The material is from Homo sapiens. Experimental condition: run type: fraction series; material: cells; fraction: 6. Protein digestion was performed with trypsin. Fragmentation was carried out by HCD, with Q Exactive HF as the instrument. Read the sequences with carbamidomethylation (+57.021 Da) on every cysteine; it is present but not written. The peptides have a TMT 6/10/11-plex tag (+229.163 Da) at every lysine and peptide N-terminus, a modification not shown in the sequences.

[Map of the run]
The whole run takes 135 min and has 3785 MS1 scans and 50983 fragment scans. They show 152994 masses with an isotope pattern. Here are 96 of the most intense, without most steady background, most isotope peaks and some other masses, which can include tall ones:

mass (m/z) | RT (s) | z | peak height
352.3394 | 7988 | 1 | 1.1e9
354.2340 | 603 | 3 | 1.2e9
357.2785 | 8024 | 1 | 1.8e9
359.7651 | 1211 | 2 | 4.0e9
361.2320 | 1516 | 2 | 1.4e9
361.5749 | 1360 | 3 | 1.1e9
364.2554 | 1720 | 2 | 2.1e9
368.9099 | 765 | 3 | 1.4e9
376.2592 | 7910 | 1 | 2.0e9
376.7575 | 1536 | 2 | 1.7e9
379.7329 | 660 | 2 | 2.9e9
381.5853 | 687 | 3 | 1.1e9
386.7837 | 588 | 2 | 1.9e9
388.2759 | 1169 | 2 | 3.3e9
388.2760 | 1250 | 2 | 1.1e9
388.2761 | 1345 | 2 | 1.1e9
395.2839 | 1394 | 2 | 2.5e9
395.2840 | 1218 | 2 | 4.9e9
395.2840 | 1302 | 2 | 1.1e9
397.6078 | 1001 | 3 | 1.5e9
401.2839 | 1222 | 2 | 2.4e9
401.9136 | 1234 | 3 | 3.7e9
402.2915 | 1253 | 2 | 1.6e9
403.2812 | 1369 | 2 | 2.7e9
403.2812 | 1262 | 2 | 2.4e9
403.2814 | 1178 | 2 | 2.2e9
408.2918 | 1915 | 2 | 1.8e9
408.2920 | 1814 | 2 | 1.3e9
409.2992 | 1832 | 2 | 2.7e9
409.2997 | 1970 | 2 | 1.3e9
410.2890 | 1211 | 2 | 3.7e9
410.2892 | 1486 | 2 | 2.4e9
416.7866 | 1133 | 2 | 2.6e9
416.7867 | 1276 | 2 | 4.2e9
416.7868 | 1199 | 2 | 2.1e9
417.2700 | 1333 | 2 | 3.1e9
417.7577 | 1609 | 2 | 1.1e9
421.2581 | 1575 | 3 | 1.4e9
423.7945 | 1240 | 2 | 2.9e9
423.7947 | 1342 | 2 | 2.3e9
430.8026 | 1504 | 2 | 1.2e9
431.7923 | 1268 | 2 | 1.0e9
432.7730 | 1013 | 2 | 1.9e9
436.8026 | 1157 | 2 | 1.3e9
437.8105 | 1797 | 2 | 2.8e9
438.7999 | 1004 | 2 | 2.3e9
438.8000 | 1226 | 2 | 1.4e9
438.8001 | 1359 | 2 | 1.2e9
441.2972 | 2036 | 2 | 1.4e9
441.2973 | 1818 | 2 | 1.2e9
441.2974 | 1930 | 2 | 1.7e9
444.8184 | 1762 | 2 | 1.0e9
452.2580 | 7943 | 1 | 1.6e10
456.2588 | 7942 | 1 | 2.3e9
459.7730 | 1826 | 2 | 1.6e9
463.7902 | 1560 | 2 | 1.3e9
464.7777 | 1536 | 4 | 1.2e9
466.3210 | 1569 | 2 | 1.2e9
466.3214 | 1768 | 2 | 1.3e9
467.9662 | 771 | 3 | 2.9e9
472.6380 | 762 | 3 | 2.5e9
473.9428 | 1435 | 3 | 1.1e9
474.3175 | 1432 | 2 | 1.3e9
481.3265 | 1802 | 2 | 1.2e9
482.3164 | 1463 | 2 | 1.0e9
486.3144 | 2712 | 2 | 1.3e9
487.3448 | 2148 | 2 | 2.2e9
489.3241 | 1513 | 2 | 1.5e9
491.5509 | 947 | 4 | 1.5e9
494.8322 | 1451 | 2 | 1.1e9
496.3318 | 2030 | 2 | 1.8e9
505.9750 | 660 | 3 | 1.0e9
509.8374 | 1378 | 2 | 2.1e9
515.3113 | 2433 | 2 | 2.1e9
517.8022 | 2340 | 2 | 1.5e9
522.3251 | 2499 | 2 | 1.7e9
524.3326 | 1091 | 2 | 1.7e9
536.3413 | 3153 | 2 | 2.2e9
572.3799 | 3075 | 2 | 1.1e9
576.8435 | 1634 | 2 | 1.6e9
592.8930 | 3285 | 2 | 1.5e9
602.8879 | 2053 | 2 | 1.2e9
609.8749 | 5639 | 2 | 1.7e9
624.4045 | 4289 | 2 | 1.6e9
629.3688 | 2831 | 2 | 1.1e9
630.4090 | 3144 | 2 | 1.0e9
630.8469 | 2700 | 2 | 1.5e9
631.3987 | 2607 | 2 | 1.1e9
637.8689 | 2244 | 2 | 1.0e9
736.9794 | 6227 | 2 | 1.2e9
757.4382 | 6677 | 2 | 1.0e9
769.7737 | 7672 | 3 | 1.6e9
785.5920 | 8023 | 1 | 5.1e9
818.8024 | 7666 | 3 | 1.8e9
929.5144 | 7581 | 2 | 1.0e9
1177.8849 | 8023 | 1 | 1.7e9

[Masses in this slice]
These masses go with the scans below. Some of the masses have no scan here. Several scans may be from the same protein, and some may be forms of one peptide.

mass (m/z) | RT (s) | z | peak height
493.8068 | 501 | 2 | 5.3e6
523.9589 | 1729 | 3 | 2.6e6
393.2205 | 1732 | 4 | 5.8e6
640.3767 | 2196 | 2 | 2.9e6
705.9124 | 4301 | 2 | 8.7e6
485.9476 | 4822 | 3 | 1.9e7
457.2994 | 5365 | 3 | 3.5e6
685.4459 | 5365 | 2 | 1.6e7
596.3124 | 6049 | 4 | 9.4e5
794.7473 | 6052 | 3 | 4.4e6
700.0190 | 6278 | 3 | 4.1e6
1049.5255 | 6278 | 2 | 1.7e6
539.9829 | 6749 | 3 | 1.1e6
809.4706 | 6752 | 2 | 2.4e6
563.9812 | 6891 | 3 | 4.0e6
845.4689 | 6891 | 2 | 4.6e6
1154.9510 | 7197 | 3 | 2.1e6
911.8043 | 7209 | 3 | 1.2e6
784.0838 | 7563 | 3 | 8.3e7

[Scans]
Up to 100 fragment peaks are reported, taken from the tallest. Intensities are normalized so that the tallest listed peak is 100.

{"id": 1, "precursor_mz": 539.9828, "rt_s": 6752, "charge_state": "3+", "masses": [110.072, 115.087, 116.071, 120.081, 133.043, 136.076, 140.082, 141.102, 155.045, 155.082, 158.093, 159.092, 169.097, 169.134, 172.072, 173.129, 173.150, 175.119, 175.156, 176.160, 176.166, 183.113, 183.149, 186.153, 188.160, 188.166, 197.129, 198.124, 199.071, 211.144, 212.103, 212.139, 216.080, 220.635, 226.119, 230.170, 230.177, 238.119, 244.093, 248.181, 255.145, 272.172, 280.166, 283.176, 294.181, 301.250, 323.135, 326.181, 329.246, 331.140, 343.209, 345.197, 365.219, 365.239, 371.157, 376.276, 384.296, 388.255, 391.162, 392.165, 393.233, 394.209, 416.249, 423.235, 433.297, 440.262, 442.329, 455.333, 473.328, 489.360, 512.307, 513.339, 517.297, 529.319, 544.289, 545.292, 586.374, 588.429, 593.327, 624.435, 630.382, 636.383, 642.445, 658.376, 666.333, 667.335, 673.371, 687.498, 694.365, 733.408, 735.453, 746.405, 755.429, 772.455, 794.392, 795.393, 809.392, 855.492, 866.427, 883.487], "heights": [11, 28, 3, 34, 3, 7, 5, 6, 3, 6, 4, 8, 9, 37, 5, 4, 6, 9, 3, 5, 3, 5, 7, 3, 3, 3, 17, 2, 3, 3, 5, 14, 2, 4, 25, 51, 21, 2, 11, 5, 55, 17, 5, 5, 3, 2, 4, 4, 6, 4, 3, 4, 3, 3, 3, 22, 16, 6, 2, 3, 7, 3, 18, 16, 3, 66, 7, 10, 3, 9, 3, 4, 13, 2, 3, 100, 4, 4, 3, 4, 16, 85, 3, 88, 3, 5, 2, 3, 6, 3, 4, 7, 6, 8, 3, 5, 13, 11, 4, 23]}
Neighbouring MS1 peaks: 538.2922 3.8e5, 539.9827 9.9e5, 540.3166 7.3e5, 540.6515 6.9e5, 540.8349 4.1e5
Match: WELPQVPVPAPR
Confidence in the match: 99%
Marked peaks: b2 545.292, b3 658.376, y6 636.383, y4 440.262, y2-NH3 255.145, tag ion 230.170, int VP-CO 169.134, int PQ 226.119, b5 883.487, b1 416.249, int VP 197.129, y2 272.172, a3 630.382, y4-NH3 423.235, a2 517.297, a5 855.492, y1 175.119, int PA 169.097, immonium W 159.092, int LP-CO 183.149, b4 755.429, int PA-CO 141.102, a1 388.255, y7 735.453, y4++ 220.635, y1-NH3 158.093, y3-NH3 326.181, y3 343.209, int PVP 294.181, int PVPA 365.219, int LP 211.144, int PQ-CO 198.124

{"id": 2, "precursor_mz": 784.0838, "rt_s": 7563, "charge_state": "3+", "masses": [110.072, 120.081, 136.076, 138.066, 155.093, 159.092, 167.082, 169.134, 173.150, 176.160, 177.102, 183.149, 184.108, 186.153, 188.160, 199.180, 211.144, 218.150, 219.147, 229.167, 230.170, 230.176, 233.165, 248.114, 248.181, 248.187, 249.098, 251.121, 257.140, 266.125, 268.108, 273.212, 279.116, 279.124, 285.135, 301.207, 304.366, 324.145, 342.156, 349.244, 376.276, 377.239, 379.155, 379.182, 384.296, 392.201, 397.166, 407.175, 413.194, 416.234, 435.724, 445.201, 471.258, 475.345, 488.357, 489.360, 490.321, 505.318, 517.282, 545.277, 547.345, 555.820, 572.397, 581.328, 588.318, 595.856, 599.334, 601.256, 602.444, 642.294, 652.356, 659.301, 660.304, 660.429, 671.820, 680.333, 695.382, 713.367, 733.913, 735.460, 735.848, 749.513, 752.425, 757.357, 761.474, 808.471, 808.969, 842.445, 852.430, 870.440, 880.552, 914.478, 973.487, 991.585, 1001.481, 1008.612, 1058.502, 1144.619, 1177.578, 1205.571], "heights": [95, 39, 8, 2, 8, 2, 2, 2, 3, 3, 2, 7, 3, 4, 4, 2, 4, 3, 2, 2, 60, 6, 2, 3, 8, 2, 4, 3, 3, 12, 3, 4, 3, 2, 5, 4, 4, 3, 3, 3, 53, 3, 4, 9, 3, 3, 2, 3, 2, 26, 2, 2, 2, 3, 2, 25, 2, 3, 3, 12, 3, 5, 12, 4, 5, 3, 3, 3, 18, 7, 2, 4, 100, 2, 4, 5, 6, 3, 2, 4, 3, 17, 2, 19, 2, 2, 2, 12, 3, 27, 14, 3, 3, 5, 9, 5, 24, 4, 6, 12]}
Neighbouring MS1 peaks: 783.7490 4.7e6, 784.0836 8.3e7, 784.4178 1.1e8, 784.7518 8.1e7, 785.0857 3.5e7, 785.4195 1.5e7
Match: ADEDPIMGFHQMFLLK
Confidence in the match: 99%
Marked peaks: b4 660.304, immonium H 110.072, tag ion 230.170, y1 376.276, immonium F 120.081, b6 870.440, b2 416.234, y2 489.360, b8 1058.502, b5 757.357, y3 602.444, y4 749.513, y5 880.552, int HQ 266.125, b3 545.277, b9 1205.571, a6 842.445, b7 1001.481, b4-H2O 642.294, int PI-CO 183.149, a9 1177.578, y6 1008.612, y6-NH3 991.585, int FH 285.135, b1 301.207, a1 273.212, int PI 211.144, b10++ 671.820, b6-H2O 852.430, a3 517.282, int FH-CO 257.140, int GFH 342.156, a7 973.487, int MF-CO 251.121, int QMF 407.175, b11++ 735.848, int MFL 392.201, int MF 279.116, int FHQ 413.194, int HQM 397.166

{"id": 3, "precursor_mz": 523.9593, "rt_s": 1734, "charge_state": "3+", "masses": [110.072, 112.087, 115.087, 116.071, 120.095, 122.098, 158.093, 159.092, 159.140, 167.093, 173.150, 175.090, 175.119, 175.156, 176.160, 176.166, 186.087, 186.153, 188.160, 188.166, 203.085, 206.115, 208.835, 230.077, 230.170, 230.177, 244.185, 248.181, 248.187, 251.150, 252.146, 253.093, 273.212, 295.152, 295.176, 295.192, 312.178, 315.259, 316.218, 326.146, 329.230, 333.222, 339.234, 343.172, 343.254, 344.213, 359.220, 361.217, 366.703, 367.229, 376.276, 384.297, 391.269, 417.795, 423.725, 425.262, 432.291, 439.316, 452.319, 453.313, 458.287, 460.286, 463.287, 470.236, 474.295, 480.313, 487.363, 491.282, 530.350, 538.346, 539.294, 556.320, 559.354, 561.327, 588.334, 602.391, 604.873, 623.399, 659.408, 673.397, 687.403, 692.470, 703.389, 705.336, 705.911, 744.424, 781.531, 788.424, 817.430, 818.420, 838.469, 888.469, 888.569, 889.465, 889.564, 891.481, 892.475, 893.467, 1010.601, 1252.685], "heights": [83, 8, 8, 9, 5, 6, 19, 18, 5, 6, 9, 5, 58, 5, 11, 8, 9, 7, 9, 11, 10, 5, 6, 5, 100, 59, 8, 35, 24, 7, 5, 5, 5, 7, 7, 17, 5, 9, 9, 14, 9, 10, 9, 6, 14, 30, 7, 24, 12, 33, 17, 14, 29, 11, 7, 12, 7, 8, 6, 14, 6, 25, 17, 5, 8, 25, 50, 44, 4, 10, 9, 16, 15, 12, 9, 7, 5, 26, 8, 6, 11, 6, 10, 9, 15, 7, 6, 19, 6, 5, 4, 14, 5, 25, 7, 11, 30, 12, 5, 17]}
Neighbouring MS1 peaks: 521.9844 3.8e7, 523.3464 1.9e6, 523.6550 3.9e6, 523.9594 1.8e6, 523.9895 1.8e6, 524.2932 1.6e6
Match: HLHDNWILHR
Confidence in the match: 99%
Marked peaks: tag ion 230.170, immonium H 110.072, y1 175.119, b1 367.229, b2 480.313, y1-NH3 158.093, immonium W 159.092, y3 425.262, b4++ 366.703, y4 538.346, a1 339.234, immonium R-NH3 112.087, y2-NH3 295.152, b5++ 423.725, a2 452.319, y2 312.178, y6 838.469

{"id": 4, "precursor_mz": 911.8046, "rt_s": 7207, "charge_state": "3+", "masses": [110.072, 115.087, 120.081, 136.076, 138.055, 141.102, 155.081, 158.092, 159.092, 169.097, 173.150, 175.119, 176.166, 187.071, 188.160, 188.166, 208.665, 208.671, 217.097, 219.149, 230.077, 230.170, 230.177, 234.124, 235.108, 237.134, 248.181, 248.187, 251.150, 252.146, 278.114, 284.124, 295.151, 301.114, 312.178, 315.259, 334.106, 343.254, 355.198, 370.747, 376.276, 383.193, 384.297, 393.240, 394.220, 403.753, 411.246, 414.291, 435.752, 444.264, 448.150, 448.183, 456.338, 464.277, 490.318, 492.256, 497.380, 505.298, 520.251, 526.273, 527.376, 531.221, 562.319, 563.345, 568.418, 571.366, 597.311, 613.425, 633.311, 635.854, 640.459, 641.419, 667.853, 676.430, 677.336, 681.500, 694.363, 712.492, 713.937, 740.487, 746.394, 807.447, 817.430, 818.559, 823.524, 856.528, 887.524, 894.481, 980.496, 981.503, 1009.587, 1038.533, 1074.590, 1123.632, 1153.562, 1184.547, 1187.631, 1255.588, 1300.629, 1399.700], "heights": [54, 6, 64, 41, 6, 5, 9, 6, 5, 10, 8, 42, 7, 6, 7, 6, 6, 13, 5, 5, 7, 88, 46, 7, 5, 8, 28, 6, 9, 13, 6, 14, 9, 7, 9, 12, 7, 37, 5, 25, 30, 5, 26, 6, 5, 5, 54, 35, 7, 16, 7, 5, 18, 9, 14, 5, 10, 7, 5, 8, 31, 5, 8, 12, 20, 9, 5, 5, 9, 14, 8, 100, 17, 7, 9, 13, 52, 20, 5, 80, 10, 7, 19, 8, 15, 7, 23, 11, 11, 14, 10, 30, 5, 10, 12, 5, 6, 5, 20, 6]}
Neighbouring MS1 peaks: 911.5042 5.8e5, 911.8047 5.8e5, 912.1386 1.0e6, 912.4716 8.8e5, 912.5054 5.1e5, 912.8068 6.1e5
Match: LALNVM[Oxidation]ADNFVFDGSSLPADVHR
Confidence in the match: 99%
Marked peaks: b4 641.419, tag ion 230.170, b5 740.487, immonium F 120.081, immonium H 110.072, y3 411.246, y6 694.363, y1 175.119, b1 343.254, b2 414.291, b3 527.376, y10 1038.533, b6 887.524, a5 712.492, y12 1300.629, b6-CH4SO 823.524, y9 981.503, int PAD 284.124, a1 315.259, y11 1153.562, y8 894.481, int PA 169.097, b9-CH4SO 1123.632, b8-CH4SO 1009.587, y2-NH3 295.151, y6-NH3 677.336, y2 312.178, int VH 237.134, y4 526.273, int M[Oxidation]AD 334.106, y7 807.447, int M[Oxidation]ADN 448.150, int ADN 301.114, int DN 230.077, y1-NH3 158.092, y13 1399.700, int AD 187.071, b9 1187.631, a4 613.425, int PA-CO 141.102, int PADV 383.193, int PADVH 520.251, int ADNF 448.183, y5 597.311, y3-NH3 394.220

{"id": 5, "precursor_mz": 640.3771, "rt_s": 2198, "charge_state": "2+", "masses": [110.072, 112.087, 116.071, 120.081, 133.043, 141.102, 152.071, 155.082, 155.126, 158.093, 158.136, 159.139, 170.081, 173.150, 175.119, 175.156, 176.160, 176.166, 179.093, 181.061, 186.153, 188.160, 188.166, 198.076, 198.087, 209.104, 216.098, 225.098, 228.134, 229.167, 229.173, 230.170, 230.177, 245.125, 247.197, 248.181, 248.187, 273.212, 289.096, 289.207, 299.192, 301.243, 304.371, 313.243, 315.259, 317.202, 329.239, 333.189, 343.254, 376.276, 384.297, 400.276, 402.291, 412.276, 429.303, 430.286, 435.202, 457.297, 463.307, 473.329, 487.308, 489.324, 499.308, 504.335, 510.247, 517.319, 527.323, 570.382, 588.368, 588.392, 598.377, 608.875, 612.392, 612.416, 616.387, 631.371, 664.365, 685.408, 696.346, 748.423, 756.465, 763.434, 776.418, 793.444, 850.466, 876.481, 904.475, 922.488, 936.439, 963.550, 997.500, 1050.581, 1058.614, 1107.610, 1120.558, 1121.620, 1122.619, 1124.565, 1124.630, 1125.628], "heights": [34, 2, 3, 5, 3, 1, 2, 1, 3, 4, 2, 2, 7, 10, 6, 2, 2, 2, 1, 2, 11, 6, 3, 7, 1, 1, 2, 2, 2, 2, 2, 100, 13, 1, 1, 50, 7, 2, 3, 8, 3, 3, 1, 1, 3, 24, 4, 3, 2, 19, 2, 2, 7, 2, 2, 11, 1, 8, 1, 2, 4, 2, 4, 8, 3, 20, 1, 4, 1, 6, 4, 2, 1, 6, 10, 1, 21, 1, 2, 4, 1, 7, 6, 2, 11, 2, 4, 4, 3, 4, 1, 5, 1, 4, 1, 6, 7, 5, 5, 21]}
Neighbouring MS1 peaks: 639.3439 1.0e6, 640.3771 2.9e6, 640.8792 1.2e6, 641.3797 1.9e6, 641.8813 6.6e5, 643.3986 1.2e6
Match: SISVCQK
Confidence in the match: 99%
Marked peaks: tag ion 230.170, b1 317.202, y3 664.365, b3 517.319, y1 376.276, y5 850.466, b2 430.286, b4 616.387, a1 289.207, y2 504.335, a2 402.291, y4 763.434, a4 588.392, b5 776.418, b3-H2O 499.308, y6 963.550, y2-NH3 487.308, b4-H2O 598.377, b6 904.475, a5 748.423, immonium C(cam) 133.043, b2-H2O 412.276, a6 876.481, a3 489.324, parent-H2O++ 631.371

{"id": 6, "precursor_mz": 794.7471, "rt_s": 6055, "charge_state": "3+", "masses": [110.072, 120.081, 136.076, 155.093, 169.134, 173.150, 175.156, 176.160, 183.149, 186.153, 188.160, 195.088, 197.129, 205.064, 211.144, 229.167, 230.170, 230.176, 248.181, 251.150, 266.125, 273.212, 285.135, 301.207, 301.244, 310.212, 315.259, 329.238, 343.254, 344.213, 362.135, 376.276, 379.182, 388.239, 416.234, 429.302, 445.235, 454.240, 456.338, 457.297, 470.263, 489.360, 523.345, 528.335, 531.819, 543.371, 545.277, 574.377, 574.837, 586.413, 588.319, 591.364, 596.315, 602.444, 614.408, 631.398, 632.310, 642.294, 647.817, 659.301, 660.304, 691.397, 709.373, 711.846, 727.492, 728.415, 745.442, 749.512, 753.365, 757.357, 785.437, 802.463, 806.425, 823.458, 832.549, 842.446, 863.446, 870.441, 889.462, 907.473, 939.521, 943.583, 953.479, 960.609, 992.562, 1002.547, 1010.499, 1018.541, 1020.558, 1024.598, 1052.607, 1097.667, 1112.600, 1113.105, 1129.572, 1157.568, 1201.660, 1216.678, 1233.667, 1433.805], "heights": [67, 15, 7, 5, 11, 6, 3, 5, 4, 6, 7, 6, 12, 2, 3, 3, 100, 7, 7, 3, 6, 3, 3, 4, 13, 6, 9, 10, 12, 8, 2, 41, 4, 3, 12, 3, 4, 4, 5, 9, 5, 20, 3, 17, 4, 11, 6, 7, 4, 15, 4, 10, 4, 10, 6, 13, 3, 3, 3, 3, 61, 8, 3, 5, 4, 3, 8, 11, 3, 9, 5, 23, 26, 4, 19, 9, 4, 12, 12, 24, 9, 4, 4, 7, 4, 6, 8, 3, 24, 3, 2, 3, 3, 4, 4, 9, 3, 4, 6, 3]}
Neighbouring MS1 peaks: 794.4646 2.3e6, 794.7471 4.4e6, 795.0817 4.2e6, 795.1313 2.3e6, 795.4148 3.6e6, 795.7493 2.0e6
Relative to scan 2, the neutral mass is about 31.99 Da heavier. Shared peaks include that scan's b3, b4, b5, b6, y1, y2, y3 and y4.
Match: ADEDPIM[Oxidation]GFHQM[Oxidation]FLLK
Confidence in the match: 99%
Marked peaks: tag ion 230.170, immonium H 110.072, b4 660.304, y1 376.276, y2 489.360, y5-CH4SO 832.549, immonium F 120.081, b2 416.234, b6 870.441, y4 749.512, y3 602.444, a6 842.446, b5 757.357, b9-CH4SO 1157.568, b8-CH4SO 1010.499, y6-CH4SO 960.609, b3 545.277, b7-CH4SO 953.479, b1 301.207, a1 273.212, b4-H2O 642.294, a4 632.310, y6 1024.598, y7-CH4SO 1097.667, a2 388.239
Likely also present: NLAYDTLPVLIHGNGPTK, 3+, precursor 794.46. Ions: b2 457.297, b3 528.335, y3 574.377, y4 631.398, b4 691.397, y5 745.442, y6 802.463, b5 806.425, b6 907.473, y7 939.521, b7 1020.558, y8 1052.607, b9 1216.678

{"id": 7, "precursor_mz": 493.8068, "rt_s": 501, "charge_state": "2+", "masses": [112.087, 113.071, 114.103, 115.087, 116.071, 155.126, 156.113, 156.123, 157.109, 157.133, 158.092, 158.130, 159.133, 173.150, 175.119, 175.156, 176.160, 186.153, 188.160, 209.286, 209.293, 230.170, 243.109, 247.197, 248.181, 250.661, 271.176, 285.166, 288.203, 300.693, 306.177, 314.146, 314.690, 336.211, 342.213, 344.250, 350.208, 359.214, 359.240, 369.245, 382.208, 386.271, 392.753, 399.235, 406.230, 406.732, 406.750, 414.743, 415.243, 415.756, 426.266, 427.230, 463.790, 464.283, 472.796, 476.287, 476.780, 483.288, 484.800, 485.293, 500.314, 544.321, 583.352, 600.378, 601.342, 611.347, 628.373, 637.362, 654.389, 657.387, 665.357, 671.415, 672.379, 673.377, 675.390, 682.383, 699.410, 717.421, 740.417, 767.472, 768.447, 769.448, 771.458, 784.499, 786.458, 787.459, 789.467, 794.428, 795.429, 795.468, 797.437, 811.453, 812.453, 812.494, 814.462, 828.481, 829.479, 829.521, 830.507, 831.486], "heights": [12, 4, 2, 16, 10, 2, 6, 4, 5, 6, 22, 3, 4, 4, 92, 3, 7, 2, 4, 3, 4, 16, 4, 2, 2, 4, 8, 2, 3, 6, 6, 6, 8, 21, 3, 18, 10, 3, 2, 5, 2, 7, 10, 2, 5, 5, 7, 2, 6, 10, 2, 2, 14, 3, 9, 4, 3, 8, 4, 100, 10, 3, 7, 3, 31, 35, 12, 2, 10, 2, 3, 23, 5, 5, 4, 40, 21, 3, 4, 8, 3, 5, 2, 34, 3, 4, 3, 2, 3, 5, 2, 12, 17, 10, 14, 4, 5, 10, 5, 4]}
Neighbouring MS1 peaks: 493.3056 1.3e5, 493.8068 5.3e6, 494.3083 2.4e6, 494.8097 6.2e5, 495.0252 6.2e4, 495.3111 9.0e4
Match: RGGQALR
Confidence in the match: 99%
Marked peaks: parent-NH3++ 485.293, y1 175.119, b5-NH3 682.383, b4-NH3 611.347, a6 784.499, y6 601.342, a5 671.415, y1-NH3 158.092, b5 699.410, tag ion 230.170, b4 628.373, immonium R-NH3 112.087, b5++ 350.208, b6 812.494, b3 500.314, b4++ 314.690, b3-NH3 483.288, y2-NH3 271.176, b1 386.271, b6++ 406.750, b4-NH3++ 306.177, int GGQA 314.146, b6-NH3 795.468, y1-H2O 157.109, parent-H2O++ 484.800, int GGQ 243.109, y3-NH3 342.213, y2 288.203, a4 600.378, y5 544.321, b2-NH3 426.266, y3 359.240

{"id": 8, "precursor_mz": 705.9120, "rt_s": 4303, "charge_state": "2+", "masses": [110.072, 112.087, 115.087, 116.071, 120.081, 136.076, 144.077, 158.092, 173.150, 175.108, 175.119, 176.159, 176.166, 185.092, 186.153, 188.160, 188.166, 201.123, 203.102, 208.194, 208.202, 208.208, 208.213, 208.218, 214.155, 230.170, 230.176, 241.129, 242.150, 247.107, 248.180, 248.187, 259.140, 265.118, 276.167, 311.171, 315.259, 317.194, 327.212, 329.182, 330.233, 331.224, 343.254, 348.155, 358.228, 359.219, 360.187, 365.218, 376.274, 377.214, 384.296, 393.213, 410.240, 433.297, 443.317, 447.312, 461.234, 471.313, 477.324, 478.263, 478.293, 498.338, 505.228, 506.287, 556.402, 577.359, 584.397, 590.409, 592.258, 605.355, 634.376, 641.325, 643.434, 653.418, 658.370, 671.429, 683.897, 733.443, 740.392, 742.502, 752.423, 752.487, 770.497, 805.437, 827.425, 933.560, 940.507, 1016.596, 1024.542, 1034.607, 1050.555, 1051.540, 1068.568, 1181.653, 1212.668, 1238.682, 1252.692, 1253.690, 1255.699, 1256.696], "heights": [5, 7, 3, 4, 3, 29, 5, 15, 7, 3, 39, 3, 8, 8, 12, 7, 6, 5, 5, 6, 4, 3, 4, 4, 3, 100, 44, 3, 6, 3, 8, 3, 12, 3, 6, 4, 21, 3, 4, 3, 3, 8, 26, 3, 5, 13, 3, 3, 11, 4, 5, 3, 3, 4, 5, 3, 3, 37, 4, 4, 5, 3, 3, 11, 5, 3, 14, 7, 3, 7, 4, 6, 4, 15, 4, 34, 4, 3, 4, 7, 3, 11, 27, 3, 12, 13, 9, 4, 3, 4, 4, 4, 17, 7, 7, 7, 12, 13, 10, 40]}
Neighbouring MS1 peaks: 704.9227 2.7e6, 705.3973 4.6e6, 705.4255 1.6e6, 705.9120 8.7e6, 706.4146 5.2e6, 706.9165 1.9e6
Match: LQLSVYTTTR
Confidence in the match: 99%
Marked peaks: tag ion 230.170, y1 175.119, b2 471.313, b4 671.429, immonium Y 136.076, b5 770.497, b1 343.254, a1 315.259, y9 1068.568, b4-H2O 653.418, y1-NH3 158.092, b3 584.397, b6 933.560, y7 827.425, y2-NH3 259.140, b5-H2O 752.487, y8 940.507, int TT-H2O 185.092, a5 742.502, immonium R-NH3 112.087, int QL 242.150, y5 641.325, y2 276.167, int TT 203.102, int LS 201.123, a2 443.317, a3 556.402, int QLS-H2O 311.171, y4 478.263, a4 643.434, y9-H2O 1050.555, y6 740.392, y3 377.214, b7 1034.607, b7-H2O 1016.596, y9-NH3 1051.540, int YT 265.118, int QL-CO 214.155, y3-NH3 360.187, y4-NH3 461.234, int QLS 329.182, int TT-CO 175.108, int YT-H2O 247.107

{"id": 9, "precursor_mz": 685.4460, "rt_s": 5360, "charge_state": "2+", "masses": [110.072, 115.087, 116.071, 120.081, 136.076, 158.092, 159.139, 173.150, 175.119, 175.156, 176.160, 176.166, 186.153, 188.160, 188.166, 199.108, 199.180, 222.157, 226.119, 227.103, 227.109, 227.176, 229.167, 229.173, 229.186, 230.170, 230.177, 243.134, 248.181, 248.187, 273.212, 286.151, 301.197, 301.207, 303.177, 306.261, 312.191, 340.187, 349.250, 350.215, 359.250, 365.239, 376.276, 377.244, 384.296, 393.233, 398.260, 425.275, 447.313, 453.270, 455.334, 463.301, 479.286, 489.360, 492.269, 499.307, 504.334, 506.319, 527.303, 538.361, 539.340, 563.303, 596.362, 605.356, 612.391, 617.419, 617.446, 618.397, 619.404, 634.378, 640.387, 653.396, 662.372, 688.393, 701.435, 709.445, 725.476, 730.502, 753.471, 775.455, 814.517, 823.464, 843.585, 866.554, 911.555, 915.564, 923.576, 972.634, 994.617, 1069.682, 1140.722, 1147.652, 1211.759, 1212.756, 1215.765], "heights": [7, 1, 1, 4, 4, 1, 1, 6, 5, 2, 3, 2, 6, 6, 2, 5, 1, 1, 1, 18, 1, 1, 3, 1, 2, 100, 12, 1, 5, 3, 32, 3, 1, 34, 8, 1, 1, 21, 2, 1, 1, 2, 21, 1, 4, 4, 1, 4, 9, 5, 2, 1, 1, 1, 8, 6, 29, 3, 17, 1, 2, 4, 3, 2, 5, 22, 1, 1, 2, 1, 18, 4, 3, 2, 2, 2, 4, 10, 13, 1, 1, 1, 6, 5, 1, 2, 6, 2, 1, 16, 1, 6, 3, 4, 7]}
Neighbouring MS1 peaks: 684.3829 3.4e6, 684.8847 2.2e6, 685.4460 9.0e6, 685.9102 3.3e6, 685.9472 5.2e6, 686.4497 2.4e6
Match: APELLLGAK
Confidence in the match: 99%
Marked peaks: tag ion 230.170, b1 301.207, a1 273.212, y3 504.334, y4 617.419, int PEL 340.187, y1 376.276, int PE 227.103, b4 640.387, b3 527.303, y8 1069.682, b5 753.471, y5 730.502, y2 447.313, y6 843.585, a3 499.307, b7 923.576, int PE-CO 199.108, a4 612.391, int PELL 453.270, b6 866.554, a5 725.476, y7 972.634, int LL 227.176, int EL 243.134, b8 994.617, y1-NH3 359.250, b2 398.260, int LL-CO 199.180
Likely also present: FDAVIGYK, 2+, precursor 685.91. Ions: b2 492.269, y2 539.340, b3 563.303, y3 596.362, b4 662.372, y4 709.445, b5 775.455

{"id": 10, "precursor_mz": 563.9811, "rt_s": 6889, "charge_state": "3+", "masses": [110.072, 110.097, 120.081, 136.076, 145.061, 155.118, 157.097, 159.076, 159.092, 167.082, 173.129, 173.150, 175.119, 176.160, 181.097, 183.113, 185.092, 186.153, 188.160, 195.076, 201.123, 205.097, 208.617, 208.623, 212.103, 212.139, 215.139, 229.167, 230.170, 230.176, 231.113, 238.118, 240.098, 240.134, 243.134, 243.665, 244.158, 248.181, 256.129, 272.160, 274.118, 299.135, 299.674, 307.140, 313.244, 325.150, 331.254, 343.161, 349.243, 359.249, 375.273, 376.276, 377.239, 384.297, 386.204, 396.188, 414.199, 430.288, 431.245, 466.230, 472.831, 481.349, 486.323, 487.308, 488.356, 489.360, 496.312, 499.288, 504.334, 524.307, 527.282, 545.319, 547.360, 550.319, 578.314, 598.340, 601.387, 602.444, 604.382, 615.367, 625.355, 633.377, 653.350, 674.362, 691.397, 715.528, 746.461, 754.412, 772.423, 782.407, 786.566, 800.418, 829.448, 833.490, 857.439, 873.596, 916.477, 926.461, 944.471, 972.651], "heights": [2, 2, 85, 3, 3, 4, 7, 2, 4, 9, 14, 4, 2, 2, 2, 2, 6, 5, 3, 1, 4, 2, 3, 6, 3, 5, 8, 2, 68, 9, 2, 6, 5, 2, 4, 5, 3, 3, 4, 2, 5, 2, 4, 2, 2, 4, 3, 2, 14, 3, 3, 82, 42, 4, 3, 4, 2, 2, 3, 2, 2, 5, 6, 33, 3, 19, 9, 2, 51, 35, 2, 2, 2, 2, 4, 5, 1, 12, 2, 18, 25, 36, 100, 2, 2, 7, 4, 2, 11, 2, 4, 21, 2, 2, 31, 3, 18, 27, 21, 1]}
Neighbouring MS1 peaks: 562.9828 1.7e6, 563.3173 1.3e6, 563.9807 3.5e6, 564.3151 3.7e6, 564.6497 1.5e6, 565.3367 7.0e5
Match: FFEFGSLEQK
Confidence in the match: 99%
Marked peaks: b3 653.350, immonium F 120.081, y1 376.276, tag ion 230.170, y2 504.334, b1 377.239, y3 633.377, b2 524.307, y2-NH3 487.308, b5 857.439, b6-H2O 926.461, a3 625.355, b6 944.471, b4 800.418, y3-H2O 615.367, a6 916.477, a1 349.243, int SL-CO 173.129, a4 772.423, a2 496.312, int LE-CO 215.139, y2-H2O 486.323, int LE 243.134, y4 746.461, int SL 201.123, y2-NH3++ 244.158, int GS 145.061, y1-NH3 359.249, int FG 205.097, b4-H2O 782.407, y5 833.490, int SL-H2O 183.113, a5 829.448

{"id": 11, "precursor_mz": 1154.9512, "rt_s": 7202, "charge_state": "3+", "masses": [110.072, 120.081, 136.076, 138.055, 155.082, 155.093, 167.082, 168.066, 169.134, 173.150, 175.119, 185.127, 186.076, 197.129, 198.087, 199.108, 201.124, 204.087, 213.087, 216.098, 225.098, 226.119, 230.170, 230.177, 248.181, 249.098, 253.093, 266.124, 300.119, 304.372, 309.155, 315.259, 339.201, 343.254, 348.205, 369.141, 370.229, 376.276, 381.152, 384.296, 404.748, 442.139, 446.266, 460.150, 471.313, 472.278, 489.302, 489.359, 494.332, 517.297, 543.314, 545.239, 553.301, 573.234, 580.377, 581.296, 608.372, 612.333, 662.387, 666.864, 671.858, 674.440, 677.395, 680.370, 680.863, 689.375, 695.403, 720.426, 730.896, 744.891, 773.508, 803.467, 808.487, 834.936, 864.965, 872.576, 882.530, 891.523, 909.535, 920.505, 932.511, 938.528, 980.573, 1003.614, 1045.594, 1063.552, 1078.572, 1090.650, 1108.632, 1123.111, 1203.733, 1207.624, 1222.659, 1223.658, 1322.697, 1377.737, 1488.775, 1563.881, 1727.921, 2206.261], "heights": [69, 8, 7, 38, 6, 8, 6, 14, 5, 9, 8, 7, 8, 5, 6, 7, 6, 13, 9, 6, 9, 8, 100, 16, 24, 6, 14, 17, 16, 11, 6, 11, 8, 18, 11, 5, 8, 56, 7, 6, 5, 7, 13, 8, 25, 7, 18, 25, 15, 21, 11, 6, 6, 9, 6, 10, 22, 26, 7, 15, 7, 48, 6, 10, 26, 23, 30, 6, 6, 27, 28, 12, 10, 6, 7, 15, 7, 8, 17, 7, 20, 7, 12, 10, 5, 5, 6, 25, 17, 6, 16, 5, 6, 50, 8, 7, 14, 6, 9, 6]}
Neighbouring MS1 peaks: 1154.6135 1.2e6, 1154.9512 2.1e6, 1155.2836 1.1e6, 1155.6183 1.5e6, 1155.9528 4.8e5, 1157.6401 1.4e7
Match: IQHSITAQDHQPTPDSCIISMVVGQLK at M+1
Confidence in the match: 99%
Marked peaks: tag ion 230.170, immonium H 110.072, y1 376.276, b9 1223.658, y4 674.440, b4 695.403, y5 773.508, b11++ 744.891, b9++ 612.333, b10++ 680.863, b2 471.313, y2 489.359, y8 1090.650, b3 608.372, b1 343.254, int QH 266.124, b8 1108.632, b6 909.535, int PDS 300.119, y9 1203.733, y6 872.576, int DH 253.093, b11 1488.775, b6-H2O++ 446.266, b7 980.573, b4++ 348.205, a1 315.259, y7 1003.614, b5 808.487, int PDSCI 573.234, int HS 225.098, int PD 213.087, int QP 226.119, b4-H2O++ 339.201, b6-H2O 891.523, int PDSC 460.150, int QDH 381.152, b10-H2O++ 671.858, int PT 199.108, y12 1563.881, b13-H2O++ 834.936, a3 580.377, int SI 201.124, b4-H2O 677.395, b5++ 404.748

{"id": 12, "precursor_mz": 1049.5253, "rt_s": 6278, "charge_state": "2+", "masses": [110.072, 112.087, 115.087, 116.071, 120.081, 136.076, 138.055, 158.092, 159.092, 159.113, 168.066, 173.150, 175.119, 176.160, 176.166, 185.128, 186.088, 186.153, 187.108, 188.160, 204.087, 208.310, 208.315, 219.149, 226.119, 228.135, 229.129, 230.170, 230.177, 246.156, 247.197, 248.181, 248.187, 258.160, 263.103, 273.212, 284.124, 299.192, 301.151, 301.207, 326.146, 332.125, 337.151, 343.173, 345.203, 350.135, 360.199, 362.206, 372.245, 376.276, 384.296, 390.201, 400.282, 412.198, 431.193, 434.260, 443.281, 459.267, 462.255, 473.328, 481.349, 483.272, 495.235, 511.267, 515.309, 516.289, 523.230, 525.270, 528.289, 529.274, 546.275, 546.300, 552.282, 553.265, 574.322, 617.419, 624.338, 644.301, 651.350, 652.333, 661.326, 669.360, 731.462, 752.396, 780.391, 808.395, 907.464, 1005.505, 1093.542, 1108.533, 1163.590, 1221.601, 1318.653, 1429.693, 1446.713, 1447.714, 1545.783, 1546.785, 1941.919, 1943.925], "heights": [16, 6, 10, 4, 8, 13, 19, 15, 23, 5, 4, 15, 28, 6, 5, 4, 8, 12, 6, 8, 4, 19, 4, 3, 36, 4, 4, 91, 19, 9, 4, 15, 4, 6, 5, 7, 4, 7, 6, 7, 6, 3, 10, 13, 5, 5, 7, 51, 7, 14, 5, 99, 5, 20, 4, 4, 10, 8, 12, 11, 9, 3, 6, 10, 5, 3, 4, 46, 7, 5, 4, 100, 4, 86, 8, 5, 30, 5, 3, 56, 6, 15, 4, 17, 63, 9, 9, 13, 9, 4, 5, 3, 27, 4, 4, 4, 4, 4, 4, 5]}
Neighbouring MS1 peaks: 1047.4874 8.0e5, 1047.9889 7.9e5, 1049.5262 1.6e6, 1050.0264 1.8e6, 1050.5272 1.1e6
Match: CYVQPQWVFDSVNAR
Confidence in the match: 99%
Marked peaks: y5 546.300, b1 390.201, tag ion 230.170, b2 553.265, b4 780.391, b3 652.333, a1 362.206, a2 525.270, int QP 226.119, a3 624.338, y1 175.119, y11 1318.653, immonium W 159.092, int PQW 412.198, a4 752.396, y1-NH3 158.092, b6 1005.505, y3-NH3 343.173, immonium Y 136.076, int PQWV 511.267, y8 907.464, y2 246.156, y9 1093.542, y7 808.395, immonium F 120.081, int NA 186.088, y4 459.267, y5-H2O 528.289, y3 360.199, y6 661.326, immonium R-NH3 112.087, int SVN 301.151, int SV 187.108, y6-NH3 644.301, y5-NH3 529.274, int FDS 350.135, int SV-CO 159.113, int FD 263.103, y13 M+1 1546.785, y12 M+1 1447.714, y2-NH3 229.129, int VQ 228.135, y13 1545.783, y12 1446.713, y12-NH3 1429.693, int FDS-H2O 332.125, y10 1221.601

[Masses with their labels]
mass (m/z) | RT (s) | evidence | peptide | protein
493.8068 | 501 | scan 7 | RGGQALR | PGAM1 (or a close relative)
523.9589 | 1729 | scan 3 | HLHDNWILHR | CDK11A (or a close relative)
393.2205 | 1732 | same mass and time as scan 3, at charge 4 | HLHDNWILHR | CDK11A (or a close relative)
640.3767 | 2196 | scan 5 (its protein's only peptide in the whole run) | SISVCQK | PRC1 (rests on one peptide)
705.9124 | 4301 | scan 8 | LQLSVYTTTR | CLPTM1L
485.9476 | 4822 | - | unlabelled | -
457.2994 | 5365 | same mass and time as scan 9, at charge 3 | APELLLGAK | CDK11A (or a close relative)
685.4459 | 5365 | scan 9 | APELLLGAK | CDK11A (or a close relative)
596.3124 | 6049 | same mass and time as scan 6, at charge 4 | ADEDPIM[Oxidation]GFHQM[Oxidation]FLLK | NUTF2
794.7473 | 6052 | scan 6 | ADEDPIM[Oxidation]GFHQM[Oxidation]FLLK | NUTF2
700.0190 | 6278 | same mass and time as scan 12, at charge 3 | CYVQPQWVFDSVNAR | PES1
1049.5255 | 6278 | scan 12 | CYVQPQWVFDSVNAR | PES1
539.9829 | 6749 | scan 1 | WELPQVPVPAPR | ARHGAP27
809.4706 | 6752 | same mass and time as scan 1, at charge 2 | WELPQVPVPAPR | ARHGAP27
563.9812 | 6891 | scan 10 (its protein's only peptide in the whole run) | FFEFGSLEQK | PUM1 (rests on one peptide)
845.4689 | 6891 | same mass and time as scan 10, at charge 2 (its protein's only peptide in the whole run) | FFEFGSLEQK | PUM1 (rests on one peptide)
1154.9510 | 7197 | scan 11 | IQHSITAQDHQPTPDSCIISMVVGQLK at M+1 | NUTF2
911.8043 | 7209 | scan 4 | LALNVM[Oxidation]ADNFVFDGSSLPADVHR | CLPTM1L
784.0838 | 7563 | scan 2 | ADEDPIMGFHQMFLLK | NUTF2

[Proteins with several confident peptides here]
- Scans 2, 6 and 11: 2 peptides of Nuclear transport factor 2 (NUTF2, P61970). These scans cover residues 64-106 of its 127 residues.
- Scans 3 and 9: 2 peptides of Cyclin-dependent kinase 11A (CDK11A, Q9UQ88). These scans cover residues 540-549 and 593-601 of its 783 residues. Each could also come from a close relative.
- Scans 4 and 8: 2 peptides of Lipid scramblase CLPTM1L (CLPTM1L, Q96KA5). These scans cover residues 53-62 and 174-196 of its 538 residues.